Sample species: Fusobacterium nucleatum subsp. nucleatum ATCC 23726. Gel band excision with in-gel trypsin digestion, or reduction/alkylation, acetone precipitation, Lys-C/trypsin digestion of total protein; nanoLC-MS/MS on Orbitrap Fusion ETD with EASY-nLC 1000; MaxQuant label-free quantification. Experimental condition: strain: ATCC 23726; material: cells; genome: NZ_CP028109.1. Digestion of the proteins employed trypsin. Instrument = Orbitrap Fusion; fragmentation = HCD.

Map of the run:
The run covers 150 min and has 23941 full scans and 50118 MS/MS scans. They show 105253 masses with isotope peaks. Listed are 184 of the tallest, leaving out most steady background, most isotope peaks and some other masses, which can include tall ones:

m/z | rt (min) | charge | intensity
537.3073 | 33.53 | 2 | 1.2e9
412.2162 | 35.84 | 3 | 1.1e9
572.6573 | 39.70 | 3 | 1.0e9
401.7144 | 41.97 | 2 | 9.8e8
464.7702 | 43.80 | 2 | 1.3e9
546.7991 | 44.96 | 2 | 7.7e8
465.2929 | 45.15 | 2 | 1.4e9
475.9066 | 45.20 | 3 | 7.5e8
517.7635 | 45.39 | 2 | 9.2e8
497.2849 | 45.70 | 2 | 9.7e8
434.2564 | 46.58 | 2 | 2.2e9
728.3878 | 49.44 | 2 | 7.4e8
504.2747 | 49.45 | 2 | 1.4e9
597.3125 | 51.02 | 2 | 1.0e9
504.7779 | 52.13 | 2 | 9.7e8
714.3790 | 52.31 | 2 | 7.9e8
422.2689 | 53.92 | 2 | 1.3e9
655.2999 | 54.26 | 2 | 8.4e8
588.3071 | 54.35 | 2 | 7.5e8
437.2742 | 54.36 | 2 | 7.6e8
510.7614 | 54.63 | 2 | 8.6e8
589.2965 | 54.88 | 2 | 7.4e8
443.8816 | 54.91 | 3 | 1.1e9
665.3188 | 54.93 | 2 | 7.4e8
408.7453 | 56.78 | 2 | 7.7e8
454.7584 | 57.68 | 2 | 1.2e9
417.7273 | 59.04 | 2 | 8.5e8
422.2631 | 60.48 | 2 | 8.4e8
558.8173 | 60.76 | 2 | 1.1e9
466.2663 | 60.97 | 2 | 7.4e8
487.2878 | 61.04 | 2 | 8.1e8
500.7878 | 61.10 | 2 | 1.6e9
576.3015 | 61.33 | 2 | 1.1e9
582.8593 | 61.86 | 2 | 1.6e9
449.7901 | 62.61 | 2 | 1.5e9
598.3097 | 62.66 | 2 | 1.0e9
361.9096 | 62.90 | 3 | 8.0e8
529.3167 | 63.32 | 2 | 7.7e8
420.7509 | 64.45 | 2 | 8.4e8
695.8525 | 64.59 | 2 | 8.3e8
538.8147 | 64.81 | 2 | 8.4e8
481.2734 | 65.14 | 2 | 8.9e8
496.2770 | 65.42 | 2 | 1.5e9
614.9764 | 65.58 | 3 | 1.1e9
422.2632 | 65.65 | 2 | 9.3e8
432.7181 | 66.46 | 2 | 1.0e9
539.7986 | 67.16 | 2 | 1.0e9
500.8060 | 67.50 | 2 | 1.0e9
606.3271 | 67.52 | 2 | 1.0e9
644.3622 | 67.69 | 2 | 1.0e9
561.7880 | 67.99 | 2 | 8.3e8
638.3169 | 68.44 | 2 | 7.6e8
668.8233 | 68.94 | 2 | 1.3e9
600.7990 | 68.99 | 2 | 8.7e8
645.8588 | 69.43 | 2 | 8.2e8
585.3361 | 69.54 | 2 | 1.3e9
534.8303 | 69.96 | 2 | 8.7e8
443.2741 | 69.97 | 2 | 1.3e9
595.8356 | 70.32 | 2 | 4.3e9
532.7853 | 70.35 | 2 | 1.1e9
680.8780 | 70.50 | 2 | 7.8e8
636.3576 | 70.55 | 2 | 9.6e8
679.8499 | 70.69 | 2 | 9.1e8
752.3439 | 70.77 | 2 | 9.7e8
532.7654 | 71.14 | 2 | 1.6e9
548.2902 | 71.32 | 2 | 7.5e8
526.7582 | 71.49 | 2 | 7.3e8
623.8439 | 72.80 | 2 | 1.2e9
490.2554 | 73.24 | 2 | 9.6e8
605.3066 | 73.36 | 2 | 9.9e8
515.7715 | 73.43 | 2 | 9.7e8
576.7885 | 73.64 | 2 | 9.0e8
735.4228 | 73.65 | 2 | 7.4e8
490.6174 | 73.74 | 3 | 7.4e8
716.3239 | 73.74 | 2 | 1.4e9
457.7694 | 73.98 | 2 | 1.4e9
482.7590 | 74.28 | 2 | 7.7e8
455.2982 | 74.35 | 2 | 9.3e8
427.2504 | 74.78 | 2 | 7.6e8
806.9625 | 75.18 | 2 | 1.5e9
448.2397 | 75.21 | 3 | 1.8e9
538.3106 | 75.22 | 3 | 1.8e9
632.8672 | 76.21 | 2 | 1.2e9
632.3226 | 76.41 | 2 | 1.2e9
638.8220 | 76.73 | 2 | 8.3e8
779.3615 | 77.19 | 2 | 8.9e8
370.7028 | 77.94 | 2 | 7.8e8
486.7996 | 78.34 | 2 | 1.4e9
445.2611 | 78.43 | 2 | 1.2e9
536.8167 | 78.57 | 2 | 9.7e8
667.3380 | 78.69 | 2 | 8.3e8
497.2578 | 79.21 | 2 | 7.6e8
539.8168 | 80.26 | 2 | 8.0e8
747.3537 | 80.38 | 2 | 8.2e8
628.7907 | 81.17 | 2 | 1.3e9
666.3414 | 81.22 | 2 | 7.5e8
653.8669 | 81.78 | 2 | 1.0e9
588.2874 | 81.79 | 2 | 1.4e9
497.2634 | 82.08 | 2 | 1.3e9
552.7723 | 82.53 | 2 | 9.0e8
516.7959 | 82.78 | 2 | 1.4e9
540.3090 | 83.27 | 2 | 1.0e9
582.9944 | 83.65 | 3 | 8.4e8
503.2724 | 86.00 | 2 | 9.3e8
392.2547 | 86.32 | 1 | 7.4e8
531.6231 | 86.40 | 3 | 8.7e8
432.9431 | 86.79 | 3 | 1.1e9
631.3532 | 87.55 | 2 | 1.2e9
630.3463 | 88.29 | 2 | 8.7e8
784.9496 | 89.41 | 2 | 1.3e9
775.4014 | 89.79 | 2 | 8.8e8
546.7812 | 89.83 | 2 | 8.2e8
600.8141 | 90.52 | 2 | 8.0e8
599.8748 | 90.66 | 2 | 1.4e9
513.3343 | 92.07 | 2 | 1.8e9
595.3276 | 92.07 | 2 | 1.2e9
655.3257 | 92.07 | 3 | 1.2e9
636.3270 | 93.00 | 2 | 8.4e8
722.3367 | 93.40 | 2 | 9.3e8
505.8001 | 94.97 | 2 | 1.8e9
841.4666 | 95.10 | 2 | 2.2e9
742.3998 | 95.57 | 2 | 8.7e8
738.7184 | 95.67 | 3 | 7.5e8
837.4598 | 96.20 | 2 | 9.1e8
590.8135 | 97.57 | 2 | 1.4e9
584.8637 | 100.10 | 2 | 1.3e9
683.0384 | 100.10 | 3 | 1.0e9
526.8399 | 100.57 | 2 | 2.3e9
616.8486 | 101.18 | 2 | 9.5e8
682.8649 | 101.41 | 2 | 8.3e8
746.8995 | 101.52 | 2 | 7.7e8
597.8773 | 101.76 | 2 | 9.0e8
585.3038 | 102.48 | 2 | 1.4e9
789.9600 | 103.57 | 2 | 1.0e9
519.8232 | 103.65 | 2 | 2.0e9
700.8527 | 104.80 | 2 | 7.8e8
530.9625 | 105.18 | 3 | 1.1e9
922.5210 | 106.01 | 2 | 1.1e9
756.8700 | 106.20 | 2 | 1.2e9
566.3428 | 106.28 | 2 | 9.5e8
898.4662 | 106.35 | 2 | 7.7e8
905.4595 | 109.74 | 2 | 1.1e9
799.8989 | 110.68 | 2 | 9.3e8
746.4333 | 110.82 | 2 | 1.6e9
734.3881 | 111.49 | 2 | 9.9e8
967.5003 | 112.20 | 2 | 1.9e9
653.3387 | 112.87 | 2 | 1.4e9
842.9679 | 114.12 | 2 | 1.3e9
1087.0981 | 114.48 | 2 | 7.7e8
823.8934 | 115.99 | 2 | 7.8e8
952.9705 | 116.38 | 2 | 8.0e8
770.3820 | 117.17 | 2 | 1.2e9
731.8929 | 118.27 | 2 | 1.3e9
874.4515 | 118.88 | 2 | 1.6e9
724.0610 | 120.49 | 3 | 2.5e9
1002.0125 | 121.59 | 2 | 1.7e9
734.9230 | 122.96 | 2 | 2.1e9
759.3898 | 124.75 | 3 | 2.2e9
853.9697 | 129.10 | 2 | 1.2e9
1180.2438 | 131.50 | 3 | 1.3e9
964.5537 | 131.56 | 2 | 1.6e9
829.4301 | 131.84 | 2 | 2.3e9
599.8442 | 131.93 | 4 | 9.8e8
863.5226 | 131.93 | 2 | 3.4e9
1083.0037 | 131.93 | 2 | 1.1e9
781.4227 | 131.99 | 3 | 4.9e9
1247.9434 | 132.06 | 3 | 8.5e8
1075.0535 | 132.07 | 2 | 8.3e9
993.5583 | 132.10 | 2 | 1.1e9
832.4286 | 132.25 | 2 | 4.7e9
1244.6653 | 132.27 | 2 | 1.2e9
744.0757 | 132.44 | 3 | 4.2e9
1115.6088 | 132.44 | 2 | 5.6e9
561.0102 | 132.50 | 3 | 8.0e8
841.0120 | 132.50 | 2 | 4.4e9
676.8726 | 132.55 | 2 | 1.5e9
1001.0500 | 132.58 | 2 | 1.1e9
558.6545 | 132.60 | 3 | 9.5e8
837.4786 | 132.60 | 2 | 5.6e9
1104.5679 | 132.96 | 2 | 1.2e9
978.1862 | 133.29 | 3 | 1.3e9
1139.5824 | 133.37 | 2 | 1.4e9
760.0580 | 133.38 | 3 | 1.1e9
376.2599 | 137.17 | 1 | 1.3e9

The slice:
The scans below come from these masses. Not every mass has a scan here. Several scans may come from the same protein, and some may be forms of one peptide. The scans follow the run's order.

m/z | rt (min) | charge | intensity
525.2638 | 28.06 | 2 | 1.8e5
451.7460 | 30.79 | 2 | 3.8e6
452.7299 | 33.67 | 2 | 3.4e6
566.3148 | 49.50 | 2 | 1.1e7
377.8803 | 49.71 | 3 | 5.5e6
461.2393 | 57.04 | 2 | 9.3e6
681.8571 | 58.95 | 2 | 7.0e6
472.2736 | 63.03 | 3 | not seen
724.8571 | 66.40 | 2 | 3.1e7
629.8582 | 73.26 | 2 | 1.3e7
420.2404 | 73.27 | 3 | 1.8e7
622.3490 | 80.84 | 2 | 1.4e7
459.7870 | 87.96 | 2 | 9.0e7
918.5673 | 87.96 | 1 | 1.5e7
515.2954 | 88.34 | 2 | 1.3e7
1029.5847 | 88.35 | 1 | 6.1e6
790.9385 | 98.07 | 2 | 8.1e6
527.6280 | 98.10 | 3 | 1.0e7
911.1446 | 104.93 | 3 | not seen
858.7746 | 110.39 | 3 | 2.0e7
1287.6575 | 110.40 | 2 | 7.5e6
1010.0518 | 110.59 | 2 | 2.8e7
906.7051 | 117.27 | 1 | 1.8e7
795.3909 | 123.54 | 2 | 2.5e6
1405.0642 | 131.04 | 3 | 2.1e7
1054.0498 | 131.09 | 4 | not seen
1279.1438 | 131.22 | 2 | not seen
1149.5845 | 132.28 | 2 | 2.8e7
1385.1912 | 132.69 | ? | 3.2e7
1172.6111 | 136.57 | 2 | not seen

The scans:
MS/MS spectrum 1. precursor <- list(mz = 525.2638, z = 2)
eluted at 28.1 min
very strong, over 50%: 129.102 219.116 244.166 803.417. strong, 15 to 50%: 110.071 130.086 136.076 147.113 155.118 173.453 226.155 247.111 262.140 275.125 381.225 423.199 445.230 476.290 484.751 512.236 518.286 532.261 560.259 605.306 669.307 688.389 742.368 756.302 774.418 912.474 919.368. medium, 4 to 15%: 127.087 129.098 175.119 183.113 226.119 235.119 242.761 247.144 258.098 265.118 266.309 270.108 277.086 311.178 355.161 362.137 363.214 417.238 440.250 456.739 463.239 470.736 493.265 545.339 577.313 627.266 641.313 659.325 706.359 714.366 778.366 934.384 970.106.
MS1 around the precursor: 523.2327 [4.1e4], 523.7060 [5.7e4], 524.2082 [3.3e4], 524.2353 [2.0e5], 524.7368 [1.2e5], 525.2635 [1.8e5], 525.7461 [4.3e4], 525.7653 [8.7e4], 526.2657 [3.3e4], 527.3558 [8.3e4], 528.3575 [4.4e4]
Hits:
#1 M(ox)VDGLHHPK	high
Explained peaks: y1-H2O at 129.10, a2 at 219.12, y2 at 244.17, y7 at 803.42, y1 at 147.11, y3 at 381.23, y6 at 688.39, immonium H at 110.07, int. DGLH at 423.20, y1-NH3 at 130.09, b6 at 669.31, b2 at 247.11, b6-CH4SO at 605.31, int. GLHH at 445.23, b7-CH4SO at 742.37, y2-H2O at 226.16, y4 at 518.29, prec-CH4SO++ at 493.27, b3 at 362.14, b2-CH4SO at 183.11, y3-H2O at 363.21, b4-CH4SO at 355.16
Likely interfering peptide: KYEDSYDK (2+, m/z 524.24): y2 at 262.14, y4 at 512.24, y5 at 627.27, y6 at 756.30, y7 at 919.37

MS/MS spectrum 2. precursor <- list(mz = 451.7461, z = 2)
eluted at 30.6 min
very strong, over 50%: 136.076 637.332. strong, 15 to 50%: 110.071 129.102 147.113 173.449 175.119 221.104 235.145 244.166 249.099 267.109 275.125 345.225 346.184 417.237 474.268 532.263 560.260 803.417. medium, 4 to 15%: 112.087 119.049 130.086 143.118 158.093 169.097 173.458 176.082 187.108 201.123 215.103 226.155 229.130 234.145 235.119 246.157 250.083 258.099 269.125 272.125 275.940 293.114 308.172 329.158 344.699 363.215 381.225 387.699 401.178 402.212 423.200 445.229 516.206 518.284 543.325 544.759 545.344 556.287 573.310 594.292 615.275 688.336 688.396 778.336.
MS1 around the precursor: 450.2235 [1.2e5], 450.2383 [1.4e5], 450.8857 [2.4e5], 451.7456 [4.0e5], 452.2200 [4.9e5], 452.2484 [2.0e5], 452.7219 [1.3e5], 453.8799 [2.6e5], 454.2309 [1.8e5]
Relative to scan 1, the neutral mass is about 147.04 Da lighter. Shared peaks include scan 1's y1, y2, y3, y4, y6 and y7. Moved by the same mass: scan 1's b3 to 215.10 (b2 here).
Hits:
#1 VDGLHHPK	high
Explained peaks: immonium H at 110.07, y1-H2O at 129.10, y2 at 244.17, y1 at 147.11, y7 at 803.42, y3 at 381.23, y1-NH3 at 130.09, a2 at 187.11, y6++ at 344.70, b2 at 215.10, b3 at 272.13, y4 at 518.28, y7++ at 402.21, y6 at 688.40, y2-H2O at 226.16, y3-H2O at 363.22

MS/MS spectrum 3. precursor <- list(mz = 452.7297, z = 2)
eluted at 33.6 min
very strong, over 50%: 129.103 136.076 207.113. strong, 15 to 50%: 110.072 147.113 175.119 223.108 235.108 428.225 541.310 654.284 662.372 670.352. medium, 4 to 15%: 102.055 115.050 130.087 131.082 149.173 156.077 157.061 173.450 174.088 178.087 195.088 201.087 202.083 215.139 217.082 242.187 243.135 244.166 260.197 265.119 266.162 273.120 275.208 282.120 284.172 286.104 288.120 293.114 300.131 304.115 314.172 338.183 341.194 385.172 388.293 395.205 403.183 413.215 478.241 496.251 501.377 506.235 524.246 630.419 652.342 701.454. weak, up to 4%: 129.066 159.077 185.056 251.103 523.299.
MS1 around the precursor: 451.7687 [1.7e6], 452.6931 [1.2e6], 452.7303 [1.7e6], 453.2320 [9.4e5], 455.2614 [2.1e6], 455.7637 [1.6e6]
Hits:
#1 AYELSGHK	high
Explained peaks: immonium Y at 136.08, y1-H2O at 129.10, a2 at 207.11, y1 at 147.11, y6 at 670.35, y5 at 541.31, immonium H at 110.07, y4 at 428.23, b2 at 235.11, y1-NH3 at 130.09, y6-H2O at 652.34, y2 at 284.17, y3 at 341.19, int. GH at 195.09, int. YE-CO at 265.12, int. SGH at 282.12, y2-H2O at 266.16, immonium E at 102.06, int. EL-CO at 215.14, int. EL at 243.14, int. YE at 293.11, int. LSGH at 395.21, y5-H2O at 523.30
Likely interfering peptide: NSAELLKK (2+, m/z 451.77): b2 at 202.08, b3 at 273.12, y2 at 275.21, y3 at 388.29, y4 at 501.38, y5 at 630.42, y6 at 701.45

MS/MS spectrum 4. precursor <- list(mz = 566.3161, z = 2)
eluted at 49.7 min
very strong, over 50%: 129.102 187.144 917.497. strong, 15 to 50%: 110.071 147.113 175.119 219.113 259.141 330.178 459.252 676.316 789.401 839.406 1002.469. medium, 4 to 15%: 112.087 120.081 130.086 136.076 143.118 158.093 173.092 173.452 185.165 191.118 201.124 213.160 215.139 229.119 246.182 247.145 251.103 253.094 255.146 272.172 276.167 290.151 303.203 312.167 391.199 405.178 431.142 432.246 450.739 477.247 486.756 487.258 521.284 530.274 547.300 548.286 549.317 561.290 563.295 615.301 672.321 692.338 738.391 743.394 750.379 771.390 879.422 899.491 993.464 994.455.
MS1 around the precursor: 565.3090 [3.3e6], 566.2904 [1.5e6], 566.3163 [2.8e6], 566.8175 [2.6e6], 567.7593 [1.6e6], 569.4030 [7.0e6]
Hits:
#1 TIKLDEEGVK	high
Explained peaks: y1-H2O at 129.10, a2 at 187.14, y8 at 917.50, y7 at 789.40, y8++ at 459.25, y6 at 676.32, y1 at 147.11, y7-H2O at 771.39, y1-NH3 at 130.09, y3 at 303.20, y5 at 561.29, y4 at 432.25, b2 at 215.14, y8-NH3++ at 450.74, int. DEEG at 431.14, y8-H2O at 899.49, y2 at 246.18

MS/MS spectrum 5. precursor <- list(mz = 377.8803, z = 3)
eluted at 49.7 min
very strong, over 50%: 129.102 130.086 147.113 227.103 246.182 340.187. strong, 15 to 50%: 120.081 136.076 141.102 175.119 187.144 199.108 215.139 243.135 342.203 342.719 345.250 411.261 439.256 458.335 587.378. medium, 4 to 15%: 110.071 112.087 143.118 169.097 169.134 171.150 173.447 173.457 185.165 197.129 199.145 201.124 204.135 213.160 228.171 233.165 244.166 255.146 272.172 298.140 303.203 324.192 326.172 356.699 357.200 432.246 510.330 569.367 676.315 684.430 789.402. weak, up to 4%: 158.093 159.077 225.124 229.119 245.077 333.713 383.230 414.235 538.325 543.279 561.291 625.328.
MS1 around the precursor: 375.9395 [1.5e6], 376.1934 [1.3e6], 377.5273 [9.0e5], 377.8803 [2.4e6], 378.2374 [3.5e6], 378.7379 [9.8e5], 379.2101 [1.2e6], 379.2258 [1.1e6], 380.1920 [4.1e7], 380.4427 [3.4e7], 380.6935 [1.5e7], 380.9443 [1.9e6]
Same neutral mass as scan 4, at another charge and at about the same time. The peaks in common include that scan's b2, y1, y2, y3, y4, y5, y6 and y7.
Hits:
#1 TIKLDEEGVK	high
Explained peaks: y1-H2O at 129.10, y1 at 147.11, y1-NH3 at 130.09, y2 at 246.18, a2 at 187.14, b2 at 215.14, y3 at 303.20, y2-H2O at 228.17, y7 at 789.40, b2-H2O at 197.13, y4 at 432.25, y6 at 676.32, y5 at 561.29, y5-H2O at 543.28, y4-H2O at 414.24
Likely interfering peptide: APEIVVK (2+, m/z 378.24): b2 at 169.10, b3 at 298.14, y3 at 345.25, y4 at 458.34, y5 at 587.38, y6 at 684.43

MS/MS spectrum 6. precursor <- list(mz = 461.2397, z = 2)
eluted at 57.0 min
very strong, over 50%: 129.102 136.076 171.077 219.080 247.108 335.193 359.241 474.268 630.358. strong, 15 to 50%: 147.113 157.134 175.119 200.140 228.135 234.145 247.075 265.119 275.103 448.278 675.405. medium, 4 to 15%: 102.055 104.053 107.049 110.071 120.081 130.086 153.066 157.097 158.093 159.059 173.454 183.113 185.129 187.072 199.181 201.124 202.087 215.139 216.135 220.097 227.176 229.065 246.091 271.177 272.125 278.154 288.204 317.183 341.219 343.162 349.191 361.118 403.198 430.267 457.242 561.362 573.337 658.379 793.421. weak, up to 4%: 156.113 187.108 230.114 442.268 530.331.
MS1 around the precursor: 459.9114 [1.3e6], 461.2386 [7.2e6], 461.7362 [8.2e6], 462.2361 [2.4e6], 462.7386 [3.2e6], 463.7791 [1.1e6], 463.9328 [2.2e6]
Hits:
#1 DMNIITSK	high
Explained peaks: a2 at 219.08, y1-H2O at 129.10, y3 at 335.19, y2 at 234.15, y4 at 448.28, y1 at 147.11, b2 at 247.08, y6 at 675.41, y1-NH3 at 130.09, immonium M at 104.05, b3 at 361.12, y5 at 561.36, int. NII at 341.22, y2-H2O at 216.14, b2-H2O at 229.07, y6-NH3 at 658.38, y4-H2O at 430.27, y3-H2O at 317.18, int. NIIT at 442.27
Likely interfering peptide: EYGVDAIR (2+, m/z 461.74): y1 at 175.12, y2 at 288.20, y3 at 359.24, y4 at 474.27, y5 at 573.34, y6 at 630.36, y7 at 793.42

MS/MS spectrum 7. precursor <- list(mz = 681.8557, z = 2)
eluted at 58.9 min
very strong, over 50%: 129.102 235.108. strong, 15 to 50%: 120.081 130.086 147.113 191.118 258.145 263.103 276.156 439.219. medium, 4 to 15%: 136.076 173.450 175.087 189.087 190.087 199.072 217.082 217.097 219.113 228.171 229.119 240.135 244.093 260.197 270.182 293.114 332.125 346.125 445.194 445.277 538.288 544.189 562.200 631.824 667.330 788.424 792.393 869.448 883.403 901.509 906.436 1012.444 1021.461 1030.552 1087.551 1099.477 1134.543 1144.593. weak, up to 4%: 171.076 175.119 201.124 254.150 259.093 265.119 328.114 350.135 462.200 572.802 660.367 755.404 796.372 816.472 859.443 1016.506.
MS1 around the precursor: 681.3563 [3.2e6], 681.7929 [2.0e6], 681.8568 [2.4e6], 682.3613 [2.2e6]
Hits:
#1 AFNEIQRIDEK	high
Explained peaks: y1-H2O at 129.10, immonium F at 120.08, y1 at 147.11, y2-H2O at 258.15, a2 at 191.12, y1-NH3 at 130.09, y2 at 276.16, b9 at 1087.55, y9 at 1144.59, y7 at 901.51, y6 at 788.42, b2 at 219.11, y8 at 1030.55, b7 at 859.44, y5 at 660.37, y9++ at 572.80, b4 at 462.20
Likely interfering peptide: VKLDNSMENAIK (2+, m/z 681.36): b2 at 228.17, y2 at 260.20, y4 at 445.28, y7 at 792.39, y8 at 906.44, y9 at 1021.46, y10 at 1134.54

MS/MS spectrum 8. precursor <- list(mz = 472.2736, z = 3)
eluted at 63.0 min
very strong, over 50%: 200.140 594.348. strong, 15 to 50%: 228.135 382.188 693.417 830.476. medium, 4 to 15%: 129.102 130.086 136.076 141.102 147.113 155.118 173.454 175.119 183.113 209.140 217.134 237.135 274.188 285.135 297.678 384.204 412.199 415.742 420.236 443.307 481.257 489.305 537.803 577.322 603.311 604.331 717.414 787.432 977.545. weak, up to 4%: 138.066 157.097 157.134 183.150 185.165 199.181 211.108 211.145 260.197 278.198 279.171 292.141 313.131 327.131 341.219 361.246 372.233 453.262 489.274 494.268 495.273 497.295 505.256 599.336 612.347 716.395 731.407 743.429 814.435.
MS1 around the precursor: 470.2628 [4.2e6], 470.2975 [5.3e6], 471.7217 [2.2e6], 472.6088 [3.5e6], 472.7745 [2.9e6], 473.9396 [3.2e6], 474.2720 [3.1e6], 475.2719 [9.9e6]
Hits:
#1 NILPFHVPGHKR	high
Explained peaks: y5 at 594.35, a2 at 200.14, y6 at 693.42, b2 at 228.14, int. PFH at 382.19, y7 at 830.48, y1 at 175.12, int. HV-CO at 209.14, int. HV at 237.14, y5-NH3 at 577.32, int. FH at 285.14, y8 at 977.55, y7++ at 415.74, int. PGHK at 420.24, y9++ at 537.80, int. PFHV at 481.26, int. FHV at 384.20, y5++ at 297.68, int. LPFH at 495.27, int. PGH at 292.14, int. LP-CO at 183.15, y4 at 497.30, int. LP at 211.15, b2-NH3 at 211.11, b3 at 341.22, y8++ at 489.27

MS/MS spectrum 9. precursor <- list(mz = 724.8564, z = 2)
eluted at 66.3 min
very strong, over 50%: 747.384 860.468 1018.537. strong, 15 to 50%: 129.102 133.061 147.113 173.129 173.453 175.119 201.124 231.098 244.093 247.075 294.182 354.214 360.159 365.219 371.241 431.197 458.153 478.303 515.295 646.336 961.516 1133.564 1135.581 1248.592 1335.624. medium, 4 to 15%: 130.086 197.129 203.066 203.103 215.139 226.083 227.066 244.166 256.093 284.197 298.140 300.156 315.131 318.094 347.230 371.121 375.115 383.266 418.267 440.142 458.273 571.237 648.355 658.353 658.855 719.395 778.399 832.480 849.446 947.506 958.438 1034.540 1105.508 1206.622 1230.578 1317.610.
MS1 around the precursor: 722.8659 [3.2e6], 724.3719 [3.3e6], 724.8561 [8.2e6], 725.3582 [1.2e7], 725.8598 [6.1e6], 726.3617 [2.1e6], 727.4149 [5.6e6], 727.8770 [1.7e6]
Hits:
#1 ISDDGTLTMGSPVR	high
Explained peaks: y7 at 747.38, y8 at 860.47, y10 at 1018.54, y6 at 646.34, y5 at 515.30, y13 at 1335.62, y12 at 1248.59, a2 at 173.13, y11 at 1133.56, y9 at 961.52, b2 at 201.12, y1 at 175.12, y3 at 371.24, y3-NH3 at 354.21, b6-H2O at 571.24, y4 at 458.27, y13-H2O at 1317.61, int. SDD at 318.09, int. SD at 203.07, int. TL at 215.14, b3-H2O at 298.14, int. PV at 197.13, int. SDDG at 375.12, y12-H2O at 1230.58
Likely interfering peptide: DQATSDLATEASLK (2+, m/z 725.36): y1 at 147.11, b2 at 244.09, b3 at 315.13, y3 at 347.23, y4 at 418.27, y6 at 648.36, y7 at 719.40, y8 at 832.48, y9 at 947.51, y10 at 1034.54, y11 at 1135.58, y12 at 1206.62

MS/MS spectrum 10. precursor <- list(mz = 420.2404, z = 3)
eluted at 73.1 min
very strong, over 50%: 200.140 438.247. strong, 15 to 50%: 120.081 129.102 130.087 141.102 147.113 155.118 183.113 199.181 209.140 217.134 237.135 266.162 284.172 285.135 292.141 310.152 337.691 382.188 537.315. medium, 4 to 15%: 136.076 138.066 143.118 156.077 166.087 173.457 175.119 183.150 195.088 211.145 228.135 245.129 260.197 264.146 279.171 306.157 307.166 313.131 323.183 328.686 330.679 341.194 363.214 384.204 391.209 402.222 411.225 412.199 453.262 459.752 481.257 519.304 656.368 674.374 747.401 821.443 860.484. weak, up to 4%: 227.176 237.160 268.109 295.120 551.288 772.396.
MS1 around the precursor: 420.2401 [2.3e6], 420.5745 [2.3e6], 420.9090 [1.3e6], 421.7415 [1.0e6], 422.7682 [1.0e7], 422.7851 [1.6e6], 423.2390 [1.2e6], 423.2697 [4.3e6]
Compared with scan 8, this peptide measures about 156.10 Da lighter. Recurring here: that scan's b2. Moved by the same mass, divided by the ion's charge: that scan's y4 to 341.19 (y3 here), y5 to 438.25 (y4 here), y6 to 537.32 (y5 here), y7 to 674.37 (y6 here), y7++ to 337.69 (y6++ here).
Hits:
#1 NILPFHVPGHK	high
Explained peaks: y4 at 438.25, a2 at 200.14, int. PFH at 382.19, int. PF-CO at 217.13, int. PGH at 292.14, y1-H2O at 129.10, y1 at 147.11, y5 at 537.32, y2 at 284.17, int. HV at 237.14, y1-NH3 at 130.09, y6++ at 337.69, y2-H2O at 266.16, int. IL-CO at 199.18, int. HV-CO at 209.14, immonium F at 120.08, int. FH at 285.14, y8++ at 459.75, int. PFHV at 481.26, b2 at 228.14, y3 at 341.19, y6 at 674.37, int. FHV at 384.20, int. LP-CO at 183.15, int. GH at 195.09, int. HVPG at 391.21, y7 at 821.44, int. LP at 211.15, y7++ at 411.23, int. PF at 245.13, y3-H2O at 323.18, int. IL at 227.18

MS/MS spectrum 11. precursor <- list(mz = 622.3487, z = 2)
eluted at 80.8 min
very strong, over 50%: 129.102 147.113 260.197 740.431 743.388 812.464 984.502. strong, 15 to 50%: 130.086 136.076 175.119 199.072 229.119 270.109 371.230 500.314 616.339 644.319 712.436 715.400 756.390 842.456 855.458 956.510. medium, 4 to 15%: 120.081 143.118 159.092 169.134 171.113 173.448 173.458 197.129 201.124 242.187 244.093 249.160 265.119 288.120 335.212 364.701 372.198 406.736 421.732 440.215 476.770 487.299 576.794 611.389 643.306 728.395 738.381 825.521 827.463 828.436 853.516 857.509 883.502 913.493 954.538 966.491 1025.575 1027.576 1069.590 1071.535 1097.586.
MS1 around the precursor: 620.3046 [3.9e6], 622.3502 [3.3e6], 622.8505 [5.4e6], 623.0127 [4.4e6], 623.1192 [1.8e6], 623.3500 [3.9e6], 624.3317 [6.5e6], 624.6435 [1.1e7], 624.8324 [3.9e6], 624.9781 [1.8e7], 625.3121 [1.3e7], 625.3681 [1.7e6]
Hits:
#1 KGIDNVLDEIK	medium
Explained peaks: b9 at 984.50, y1 at 147.11, y1-H2O at 129.10, y2 at 260.20, b7 at 740.43, y1-NH3 at 130.09, b8 at 855.46, a9 at 956.51, a7 at 712.44, y3-H2O at 371.23, b10 at 1097.59, b9-H2O at 966.49, a8 at 827.46, a10 at 1069.59, y2-H2O at 242.19
Likely interfering peptide: RMEVGAVVAAAPVENVVR (3+, m/z 623.01): y1 at 175.12, y4 at 487.30, y5 at 616.34, b6 at 644.32, b7 at 743.39, y7 at 812.46, b8 at 842.46, y8 at 883.50, b9 at 913.49, y9 at 954.54, y10 at 1025.58

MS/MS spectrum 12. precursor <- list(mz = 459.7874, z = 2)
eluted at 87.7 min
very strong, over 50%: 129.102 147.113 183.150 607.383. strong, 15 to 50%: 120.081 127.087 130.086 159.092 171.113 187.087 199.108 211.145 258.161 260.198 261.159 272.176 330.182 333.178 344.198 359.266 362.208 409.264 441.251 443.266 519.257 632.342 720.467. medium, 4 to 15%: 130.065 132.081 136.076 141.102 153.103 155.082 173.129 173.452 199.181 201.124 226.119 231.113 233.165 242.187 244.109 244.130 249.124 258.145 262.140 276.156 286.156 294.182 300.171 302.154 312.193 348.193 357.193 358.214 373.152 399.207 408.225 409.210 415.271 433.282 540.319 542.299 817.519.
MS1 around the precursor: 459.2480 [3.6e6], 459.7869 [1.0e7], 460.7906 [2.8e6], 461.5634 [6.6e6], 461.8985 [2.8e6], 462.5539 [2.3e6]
Hits:
#1 TPLFTVLK	high
Explained peaks: y1 at 147.11, y1-H2O at 129.10, y5 at 607.38, y2 at 260.20, y6 at 720.47, a2 at 171.11, y1-NH3 at 130.09, int. FTV-H2O at 330.18, immonium F at 120.08, int. LFT-H2O at 344.20, b4-H2O at 441.25, int. LFT at 362.21, b2 at 199.11, y7++ at 409.26, y3 at 359.27, int. PLF at 358.21, int. FTV at 348.19, b3 at 312.19, b3-H2O at 294.18, y2-H2O at 242.19, y7 at 817.52, b5-H2O at 542.30

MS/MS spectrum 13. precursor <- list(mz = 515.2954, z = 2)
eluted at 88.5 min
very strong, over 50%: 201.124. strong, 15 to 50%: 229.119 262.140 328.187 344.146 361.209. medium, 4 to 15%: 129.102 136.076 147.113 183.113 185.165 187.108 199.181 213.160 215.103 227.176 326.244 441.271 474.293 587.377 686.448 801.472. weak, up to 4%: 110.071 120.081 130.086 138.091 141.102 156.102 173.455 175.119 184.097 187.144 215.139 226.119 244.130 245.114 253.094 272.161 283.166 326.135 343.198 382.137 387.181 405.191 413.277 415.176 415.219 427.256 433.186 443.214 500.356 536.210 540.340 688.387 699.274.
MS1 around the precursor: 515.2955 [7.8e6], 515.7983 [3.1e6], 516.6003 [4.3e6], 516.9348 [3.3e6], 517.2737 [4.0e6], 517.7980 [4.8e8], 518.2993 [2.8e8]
Hits:
#1 DLDVLIVDK	high
Explained peaks: a2 at 201.12, int. LDV at 328.19, y3 at 361.21, y2 at 262.14, b2 at 229.12, b3 at 344.15, int. DV at 215.10, y7 at 801.47, int. LDVL at 441.27, y5 at 587.38, y4 at 474.29, y1 at 147.11, int. LI-CO at 199.18, int. LI at 227.18, y6 at 686.45, int. DV-CO at 187.11, int. VL at 213.16, y1-H2O at 129.10, int. VLI at 326.24, int. VL-CO at 185.17, y1-NH3 at 130.09, b4 at 443.21, y2-H2O at 244.13, b3-H2O at 326.14, y2-NH3 at 245.11, y3-H2O at 343.20, a4 at 415.22

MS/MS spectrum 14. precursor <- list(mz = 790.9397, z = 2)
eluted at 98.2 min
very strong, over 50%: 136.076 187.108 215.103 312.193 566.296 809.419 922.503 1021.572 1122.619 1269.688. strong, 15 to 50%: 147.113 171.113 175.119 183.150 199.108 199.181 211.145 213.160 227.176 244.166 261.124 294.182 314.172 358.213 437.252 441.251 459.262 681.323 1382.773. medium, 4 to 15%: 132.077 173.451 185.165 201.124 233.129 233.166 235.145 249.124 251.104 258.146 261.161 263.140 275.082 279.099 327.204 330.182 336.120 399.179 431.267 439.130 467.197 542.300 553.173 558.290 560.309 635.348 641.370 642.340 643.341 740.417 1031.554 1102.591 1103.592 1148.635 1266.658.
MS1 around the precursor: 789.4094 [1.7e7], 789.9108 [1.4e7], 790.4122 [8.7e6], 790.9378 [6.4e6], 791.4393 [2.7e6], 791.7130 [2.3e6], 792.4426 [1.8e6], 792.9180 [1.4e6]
Against scan 12, this peptide measures about 662.30 Da heavier. Recurring here: scan 12's b2 and b3. Shifted by that mass: scan 12's y1 to 809.42 (y6 here), y2 to 922.50 (y7 here), y3 to 1021.57 (y8 here), y5 to 1269.69 (y10 here), y6 to 1382.77 (y11 here).
Hits:
#1 TPLFTVLKDEYVR	high
Explained peaks: y9 at 1122.62, y7 at 922.50, y10 at 1269.69, y4 at 566.30, y6 at 809.42, immonium Y at 136.08, y8 at 1021.57, b3 at 312.19, b2 at 199.11, a2 at 171.11, y5 at 681.32, int. PL at 211.15, y1 at 175.12, int. PL-CO at 183.15, y11 at 1382.77, int. PLF at 358.21, b4 at 459.26, b3-H2O at 294.18, y3 at 437.25, b4-H2O at 441.25, int. VL at 213.16, int. VL-CO at 185.17, a4 at 431.27, y12++ at 740.42, int. TV at 201.12, b5-H2O at 542.30, y10++ at 635.35, int. LF-CO at 233.17, int. YV-CO at 235.15, int. YV at 263.14, int. FT at 249.12, int. LF at 261.16, b6-H2O at 641.37, b5 at 560.31

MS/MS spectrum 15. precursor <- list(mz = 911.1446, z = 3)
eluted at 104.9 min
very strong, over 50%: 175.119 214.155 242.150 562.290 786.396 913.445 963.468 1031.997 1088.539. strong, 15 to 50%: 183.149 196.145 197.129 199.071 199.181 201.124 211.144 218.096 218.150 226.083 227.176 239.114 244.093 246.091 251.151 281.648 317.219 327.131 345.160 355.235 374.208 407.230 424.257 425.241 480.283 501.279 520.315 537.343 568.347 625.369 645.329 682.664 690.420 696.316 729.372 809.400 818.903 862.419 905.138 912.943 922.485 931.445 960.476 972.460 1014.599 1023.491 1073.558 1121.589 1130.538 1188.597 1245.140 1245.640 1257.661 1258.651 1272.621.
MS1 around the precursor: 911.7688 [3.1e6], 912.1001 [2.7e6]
Hits:
#1 QILSLLHTTSPSYPLMASLDC(cam)ARR selected as M+1	fairly high
Explained peaks: y18++ at 1032.00, y17++ at 963.47, a2 at 214.16, y1 at 175.12, y16++ M+1 at 913.45, y4 at 562.29, y19++ at 1088.54, b2 at 242.15, y16++ at 912.94, y4++ at 281.65, y14++ at 818.90, y22++ M+1 at 1245.64, y18-NH3++ at 1023.49, b4-H2O at 424.26, int. PL-CO at 183.15, y11++ at 645.33, int. IL-CO at 199.18, y11-NH3 at 1272.62, y21++ at 1188.60, int. LH at 251.15, int. PL at 211.14, int. IL at 227.18, int. LS at 201.12, int. YPL at 374.21, b3 at 355.24, int. HT at 239.11, y15++ at 862.42, b4-NH3 at 425.24, b5-H2O at 537.34, y8-NH3 at 931.45, prec-NH3+++ at 905.14, y22++ at 1245.14

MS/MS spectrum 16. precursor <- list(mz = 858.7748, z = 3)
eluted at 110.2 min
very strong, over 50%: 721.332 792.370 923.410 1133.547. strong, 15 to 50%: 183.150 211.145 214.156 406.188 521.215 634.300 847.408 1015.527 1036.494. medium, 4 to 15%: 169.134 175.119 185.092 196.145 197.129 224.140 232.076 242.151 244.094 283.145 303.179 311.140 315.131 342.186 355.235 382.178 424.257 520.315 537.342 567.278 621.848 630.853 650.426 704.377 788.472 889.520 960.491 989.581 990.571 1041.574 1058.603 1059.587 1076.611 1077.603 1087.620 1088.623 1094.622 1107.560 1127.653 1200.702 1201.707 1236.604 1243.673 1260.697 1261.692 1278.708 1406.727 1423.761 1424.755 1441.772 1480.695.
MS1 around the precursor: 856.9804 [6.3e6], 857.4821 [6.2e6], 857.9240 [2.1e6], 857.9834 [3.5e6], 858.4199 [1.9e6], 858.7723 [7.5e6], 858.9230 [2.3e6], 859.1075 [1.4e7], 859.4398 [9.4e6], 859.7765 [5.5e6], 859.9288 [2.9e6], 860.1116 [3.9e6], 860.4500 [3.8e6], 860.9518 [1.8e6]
Hits:
#1 QILSLLHTTSPSYPLMASLDC(cam)AR	high
Explained peaks: y10 at 1133.55, y8 at 923.41, y7 at 792.37, y6 at 721.33, y3 at 406.19, y9 at 1036.49, int. PL-CO at 183.15, int. PL at 211.15, a2 at 214.16, y4 at 521.22, y5 at 634.30, y1 at 175.12, b10-NH3 at 1077.60, b2 at 242.15, b12-NH3 at 1261.69, b10-H2O at 1076.61, int. PLM at 342.19, b12-H2O at 1260.70, y13 at 1480.70, b13-NH3 at 1424.76, b10 at 1094.62, b7-NH3 at 788.47, b13 at 1441.77, b8-NH3 at 889.52, b13-H2O at 1423.76, b6-H2O at 650.43, b2-H2O at 224.14, int. SP at 185.09, y10++ at 567.28, b3 at 355.24, int. C(cam)A at 232.08, b9-NH3 at 990.57, b5-H2O at 537.34, b12-H2O++ at 630.85, b12 at 1278.71, b4-H2O at 424.26, b9-H2O at 989.58
Likely interfering peptide: YFAVEFLPGQFDQR (2+, m/z 858.93): y2 at 303.18, b2 at 311.14, b3 at 382.18, y7 at 847.41, y8 at 960.49, y9 at 1107.56, y10 at 1236.60

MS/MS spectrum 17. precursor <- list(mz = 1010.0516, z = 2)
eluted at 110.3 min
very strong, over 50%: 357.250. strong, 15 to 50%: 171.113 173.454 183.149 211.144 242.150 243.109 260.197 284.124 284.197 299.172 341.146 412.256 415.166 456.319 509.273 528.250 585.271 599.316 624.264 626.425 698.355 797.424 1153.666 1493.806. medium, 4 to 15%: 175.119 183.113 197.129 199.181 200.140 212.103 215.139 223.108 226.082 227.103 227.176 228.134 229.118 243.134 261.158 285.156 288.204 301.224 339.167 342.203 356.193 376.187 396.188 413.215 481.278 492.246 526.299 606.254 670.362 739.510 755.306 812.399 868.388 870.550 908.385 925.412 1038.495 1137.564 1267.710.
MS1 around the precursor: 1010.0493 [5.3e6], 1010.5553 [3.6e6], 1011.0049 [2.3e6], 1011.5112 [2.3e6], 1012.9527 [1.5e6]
Hits:
#1 IGLQNPENPADMIGIVPLK	high
Explained peaks: y3 at 357.25, y11 at 1153.67, int. NPE at 341.15, y14 at 1493.81, y4 at 456.32, y6 at 626.43, int. PENPAD at 624.26, int. GLQ at 299.17, b5-NH3 at 509.27, b2 at 171.11, int. PADMIG at 585.27, int. PADMI at 528.25, y2 at 260.20, b4 at 412.26, int. PAD at 284.12, b3 at 284.20, int. PADM at 415.17, b5 at 526.30, int. GLQN at 413.22, y8 at 870.55, y7 at 739.51, int. LQN at 356.19, y12 at 1267.71

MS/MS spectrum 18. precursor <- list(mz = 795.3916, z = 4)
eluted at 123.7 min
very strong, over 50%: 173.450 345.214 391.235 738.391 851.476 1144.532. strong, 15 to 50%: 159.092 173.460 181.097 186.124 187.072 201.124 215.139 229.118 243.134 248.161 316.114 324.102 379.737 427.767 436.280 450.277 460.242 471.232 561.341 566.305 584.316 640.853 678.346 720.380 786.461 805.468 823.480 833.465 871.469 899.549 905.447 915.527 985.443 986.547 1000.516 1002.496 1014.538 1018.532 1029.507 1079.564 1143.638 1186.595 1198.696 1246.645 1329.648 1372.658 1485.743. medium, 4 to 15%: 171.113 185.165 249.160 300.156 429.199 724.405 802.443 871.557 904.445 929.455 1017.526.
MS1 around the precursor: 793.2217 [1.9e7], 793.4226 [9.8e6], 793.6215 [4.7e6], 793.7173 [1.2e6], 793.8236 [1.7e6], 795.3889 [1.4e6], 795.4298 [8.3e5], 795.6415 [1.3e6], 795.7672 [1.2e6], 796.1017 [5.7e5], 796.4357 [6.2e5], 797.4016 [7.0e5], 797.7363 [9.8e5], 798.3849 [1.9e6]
Hits:
#1 EANRIPGIYC(cam)FGEELVGKDGFFAFDPTK selected as M+1	low
#2 EANRIPGIYC(cam)FGDELIGKDGFFAFDPTK selected as M+1	low
More than one sequence is compatible with the scan.
Explained peaks for the first candidate: y3 at 345.21, b8 at 851.48, y10 at 1144.53, b7 at 738.39, a8 at 823.48, y12 at 1329.65, b5 at 584.32, b4 at 471.23, b7-H2O at 720.38, y9 at 1029.51, b8-H2O at 833.47, b9 at 1014.54, y2 at 248.16, int. GEE at 316.11, y18++ at 1002.50, a9 at 986.55, y4 at 460.24, b5-H2O at 566.31, y6 at 678.35, int. GEEL at 429.20

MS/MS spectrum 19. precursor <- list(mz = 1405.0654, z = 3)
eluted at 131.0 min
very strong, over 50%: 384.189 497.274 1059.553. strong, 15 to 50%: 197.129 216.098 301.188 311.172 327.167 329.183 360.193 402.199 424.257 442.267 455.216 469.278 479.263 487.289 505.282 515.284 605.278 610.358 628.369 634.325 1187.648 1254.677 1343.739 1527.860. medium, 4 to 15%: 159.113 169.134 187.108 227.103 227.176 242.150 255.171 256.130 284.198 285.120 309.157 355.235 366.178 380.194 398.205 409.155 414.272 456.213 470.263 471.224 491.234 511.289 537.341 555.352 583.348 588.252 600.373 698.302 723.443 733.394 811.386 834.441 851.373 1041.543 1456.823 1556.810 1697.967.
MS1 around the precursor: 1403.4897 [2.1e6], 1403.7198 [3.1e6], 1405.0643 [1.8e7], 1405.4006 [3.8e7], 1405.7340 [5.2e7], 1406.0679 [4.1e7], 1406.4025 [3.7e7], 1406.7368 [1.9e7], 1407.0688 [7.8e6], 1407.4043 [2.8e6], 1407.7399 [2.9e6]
Hits:
#1 SVSAGIILSGSEPVYMNPEIDENLGIALGVKPQTVENMLK	fairly high
Explained peaks: b5-H2O at 384.19, y9 at 1059.55, b6-H2O at 497.27, int. QTV at 329.18, b6 at 515.28, b7-H2O at 610.36, y10 at 1187.65, int. PVY at 360.19, b5 at 402.20, a6 at 487.29, y12 at 1343.74, int. PVYMN at 605.28, y14 at 1527.86, b4-H2O at 327.17, int. QTV-H2O at 311.17, int. PV at 197.13, int. SAG at 216.10, y4 at 505.28, b7 at 628.37, y23++ at 1254.68, y5 at 634.33, int. PEID at 455.22, b3-H2O at 256.13, int. II at 227.18, int. EP at 227.10, int. AGI at 242.15, a2 at 159.11, y16 at 1697.97, int. PV-CO at 169.13, y13 at 1456.82, int. GII at 284.20, b2 at 187.11, y7 at 834.44, int. AGII at 355.24, int. PEIDEN at 698.30, y9-H2O at 1041.54, int. PVYM at 491.23, int. YMN at 409.16, a7 at 600.37, y6 at 733.39, y28++ at 1556.81, b8-H2O at 723.44

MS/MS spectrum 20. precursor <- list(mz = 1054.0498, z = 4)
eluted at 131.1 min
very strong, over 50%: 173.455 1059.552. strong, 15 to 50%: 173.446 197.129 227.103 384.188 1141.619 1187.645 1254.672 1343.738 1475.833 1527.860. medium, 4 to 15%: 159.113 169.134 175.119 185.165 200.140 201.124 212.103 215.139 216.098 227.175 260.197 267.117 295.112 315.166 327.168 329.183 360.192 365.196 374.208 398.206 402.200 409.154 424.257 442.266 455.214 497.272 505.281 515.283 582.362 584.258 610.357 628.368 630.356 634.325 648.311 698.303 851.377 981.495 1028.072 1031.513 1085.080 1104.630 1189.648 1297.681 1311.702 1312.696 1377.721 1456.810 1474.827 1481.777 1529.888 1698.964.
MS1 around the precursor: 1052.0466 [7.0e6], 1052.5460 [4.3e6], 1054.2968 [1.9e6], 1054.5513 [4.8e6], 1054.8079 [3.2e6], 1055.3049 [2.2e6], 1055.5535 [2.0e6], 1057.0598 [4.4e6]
The same neutral mass as scan 19, in a different charge state and at about the same time. Shared peaks include scan 19's y4, y5, y9, y10, y12, y13, y14 and y23++.
Hits:
#1 SVSAGIILSGSEPVYMNPEIDENLGIALGVKPQTVENMLK	fairly high
Explained peaks: y9 at 1059.55, y23++ at 1254.67, b5-H2O at 384.19, int. EP at 227.10, y21++ at 1141.62, y12 at 1343.74, int. PV at 197.13, y14 at 1527.86, y10 at 1187.65, int. QTV at 329.18, y20++ at 1085.08, b7-H2O at 610.36, int. PVY at 360.19, b4-H2O at 327.17, b6-H2O at 497.27, int. PEID at 455.21, int. YM at 295.11, int. PV-CO at 169.13, y2 at 260.20, int. PEIDEN at 698.30, b7 at 628.37, b6 at 515.28, int. YMN at 409.15, int. PEIDE at 584.26, a2 at 159.11, int. LS at 201.12, y5 at 634.33, int. SAG at 216.10, y4 at 505.28, y24++ at 1311.70, y13 at 1456.81, int. YM-CO at 267.12, y3-NH3 at 374.21, int. NP at 212.10, int. II at 227.18, int. VSAG at 315.17, b5 at 402.20

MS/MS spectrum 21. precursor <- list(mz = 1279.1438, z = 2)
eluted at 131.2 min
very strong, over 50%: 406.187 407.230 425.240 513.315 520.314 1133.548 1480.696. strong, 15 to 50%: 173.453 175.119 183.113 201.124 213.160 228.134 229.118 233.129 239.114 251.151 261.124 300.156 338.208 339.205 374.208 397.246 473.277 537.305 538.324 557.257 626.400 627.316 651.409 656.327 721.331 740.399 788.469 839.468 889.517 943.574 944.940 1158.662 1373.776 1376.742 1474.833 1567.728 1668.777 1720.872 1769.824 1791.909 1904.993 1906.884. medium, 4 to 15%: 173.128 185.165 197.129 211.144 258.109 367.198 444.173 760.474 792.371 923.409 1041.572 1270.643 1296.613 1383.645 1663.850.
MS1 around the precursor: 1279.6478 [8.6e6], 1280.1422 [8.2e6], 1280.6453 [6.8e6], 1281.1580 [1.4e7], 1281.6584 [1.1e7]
Against scan 16, this peptide measures about 17.03 Da lighter. Recurring here: that scan's y1, y3, y6, y7, y8, y10 and y13. Moved by the same mass: scan 16's b3 to 338.21.
Hits:
#1 (pyro)-QILSLLHTTSPSYPLMASLDC(cam)AR	high
Explained peaks: b4-H2O at 407.23, y13 at 1480.70, y3 at 406.19, y10 at 1133.55, b5-H2O at 520.31, b4 at 425.24, b7 at 788.47, y16 at 1769.82, b3 at 338.21, y1 at 175.12, int. YPL at 374.21, b5 at 538.32, y15 at 1668.78, int. YP-CO at 233.13, y14 at 1567.73, int. HT at 239.11, b8 at 889.52, int. LS at 201.12, int. YP at 261.12, int. LS-H2O at 183.11, y6 at 721.33, int. LH at 251.15, y17 at 1906.88, int. LD at 229.12, y17-H2O++ at 944.94, a4 at 397.25, b6 at 651.41, y7 at 792.37, int. PL at 211.14, y11 at 1296.61, int. LS-CO at 173.13, a7 at 760.47, a2 at 197.13, y8 at 923.41, prec-NH3++ at 1270.64, y12 at 1383.65

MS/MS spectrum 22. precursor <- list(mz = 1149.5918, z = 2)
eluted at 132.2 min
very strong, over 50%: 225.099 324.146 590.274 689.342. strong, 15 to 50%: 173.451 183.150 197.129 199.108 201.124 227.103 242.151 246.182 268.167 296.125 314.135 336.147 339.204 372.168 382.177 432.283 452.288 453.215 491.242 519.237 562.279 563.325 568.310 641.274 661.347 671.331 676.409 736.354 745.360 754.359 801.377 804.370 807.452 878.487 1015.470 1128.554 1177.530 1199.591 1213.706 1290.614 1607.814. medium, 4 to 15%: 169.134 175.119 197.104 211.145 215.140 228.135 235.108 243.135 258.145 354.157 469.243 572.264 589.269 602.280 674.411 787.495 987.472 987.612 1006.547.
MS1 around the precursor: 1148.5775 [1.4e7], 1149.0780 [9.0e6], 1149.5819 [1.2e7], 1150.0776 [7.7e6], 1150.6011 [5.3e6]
Hits:
#1 HSFFAVN(deam)GTSGAIQAMIMSVVK selected as M+2	fairly high
Explained peaks: b2 at 225.10, b5 at 590.27, b6 at 689.34, b12 at 1177.53, b15++ at 745.36, b3 at 372.17, b4 at 519.24, y2 at 246.18, y5 at 563.33, y4 at 432.28, b7 at 804.37, a5 at 562.28, a4 at 491.24, int. SFF at 382.18, b15-H2O++ at 736.35, a6 at 661.35, int. IQ at 242.15, b6-H2O at 671.33, y16 at 1607.81, b13 at 1290.61, y7 at 807.45, y8 at 878.49, y6 at 676.41, int. SFFA at 453.22, y9 at 1006.55, b5-H2O at 572.26, a2 at 197.10, int. SF at 235.11, b12++ at 589.27, b3-H2O at 354.16

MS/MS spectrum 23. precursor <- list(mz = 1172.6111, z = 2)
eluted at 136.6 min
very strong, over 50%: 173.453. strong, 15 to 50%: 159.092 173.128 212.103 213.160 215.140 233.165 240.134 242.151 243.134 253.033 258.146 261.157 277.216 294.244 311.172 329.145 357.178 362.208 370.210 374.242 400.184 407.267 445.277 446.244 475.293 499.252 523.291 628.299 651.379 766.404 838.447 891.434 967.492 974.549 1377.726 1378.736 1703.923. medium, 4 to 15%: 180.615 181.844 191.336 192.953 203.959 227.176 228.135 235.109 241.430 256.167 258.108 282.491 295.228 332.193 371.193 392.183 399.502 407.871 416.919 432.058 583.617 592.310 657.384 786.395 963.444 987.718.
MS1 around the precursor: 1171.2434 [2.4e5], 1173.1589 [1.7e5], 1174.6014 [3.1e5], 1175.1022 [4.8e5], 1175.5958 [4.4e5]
Hits: unidentified

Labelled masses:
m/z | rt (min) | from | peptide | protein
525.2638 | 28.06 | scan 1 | M(ox)VDGLHHPK | cad
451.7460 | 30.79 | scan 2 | VDGLHHPK | cad
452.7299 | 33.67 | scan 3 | AYELSGHK | FAD:protein FMN transferase (D5RF58)
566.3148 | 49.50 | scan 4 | TIKLDEEGVK | FAD:protein FMN transferase (D5RF58)
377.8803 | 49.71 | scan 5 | TIKLDEEGVK | FAD:protein FMN transferase (D5RF58)
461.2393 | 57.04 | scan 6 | DMNIITSK | FAD:protein FMN transferase (D5RF58)
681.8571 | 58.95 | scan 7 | AFNEIQRIDEK | FAD:protein FMN transferase (D5RF58)
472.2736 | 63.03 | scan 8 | NILPFHVPGHKR | cad
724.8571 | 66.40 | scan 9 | ISDDGTLTMGSPVR | FAD:protein FMN transferase (D5RF58)
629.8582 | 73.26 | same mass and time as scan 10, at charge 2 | NILPFHVPGHK | cad
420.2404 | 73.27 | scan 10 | NILPFHVPGHK | cad
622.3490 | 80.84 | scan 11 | KGIDNVLDEIK (uncertain) | a variant or close relative of cad, if the peptide is right
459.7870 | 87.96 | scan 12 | TPLFTVLK | cad
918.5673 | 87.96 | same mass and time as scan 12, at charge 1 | TPLFTVLK | cad
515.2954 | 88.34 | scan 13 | DLDVLIVDK | FAD:protein FMN transferase (D5RF58)
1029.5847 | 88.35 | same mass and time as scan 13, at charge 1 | DLDVLIVDK | FAD:protein FMN transferase (D5RF58)
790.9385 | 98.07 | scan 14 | TPLFTVLKDEYVR | cad
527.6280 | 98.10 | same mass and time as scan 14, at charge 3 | TPLFTVLKDEYVR | cad
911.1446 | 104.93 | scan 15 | QILSLLHTTSPSYPLMASLDC(cam)ARR selected as M+1 | cad
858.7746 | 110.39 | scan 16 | QILSLLHTTSPSYPLMASLDC(cam)AR | cad
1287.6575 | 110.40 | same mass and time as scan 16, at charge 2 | QILSLLHTTSPSYPLMASLDC(cam)AR | cad
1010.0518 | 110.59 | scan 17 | IGLQNPENPADMIGIVPLK | FAD:protein FMN transferase (D5RF58)
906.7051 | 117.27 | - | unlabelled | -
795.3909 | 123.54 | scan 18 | EANRIPGIYC(cam)FGEELVGKDGFFAFDPTK selected as M+1 (only a guess) | cad, if the peptide is right
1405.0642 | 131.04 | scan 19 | SVSAGIILSGSEPVYMNPEIDENLGIALGVKPQTVENMLK | cad
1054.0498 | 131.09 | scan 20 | SVSAGIILSGSEPVYMNPEIDENLGIALGVKPQTVENMLK | cad
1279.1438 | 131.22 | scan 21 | (pyro)-QILSLLHTTSPSYPLMASLDC(cam)AR | cad
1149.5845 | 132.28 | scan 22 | HSFFAVN(deam)GTSGAIQAMIMSVVK selected as M+2 | cad
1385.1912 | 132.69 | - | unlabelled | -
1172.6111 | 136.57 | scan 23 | unlabelled | -

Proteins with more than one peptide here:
- Scans 1, 2, 8, 10, 12, 14, 15, 16, 19, 20, 21 and 22: 10 peptides of arginase (cad, D5RE99). These scans cover residues 9-21, 23-34, 60-68, 86-107, 121-160 and 255-278 of its 783 residues. Scans 11 and 18 may belong here too.
- Scans 3, 4, 5, 6, 7, 9, 13 and 17: 7 peptides of FAD:protein FMN transferase (HMPREF0397_1843, D5RF58). These scans cover residues 60-70, 90-99, 107-114, 160-173, 223-241 and 314-330 of its 339 residues.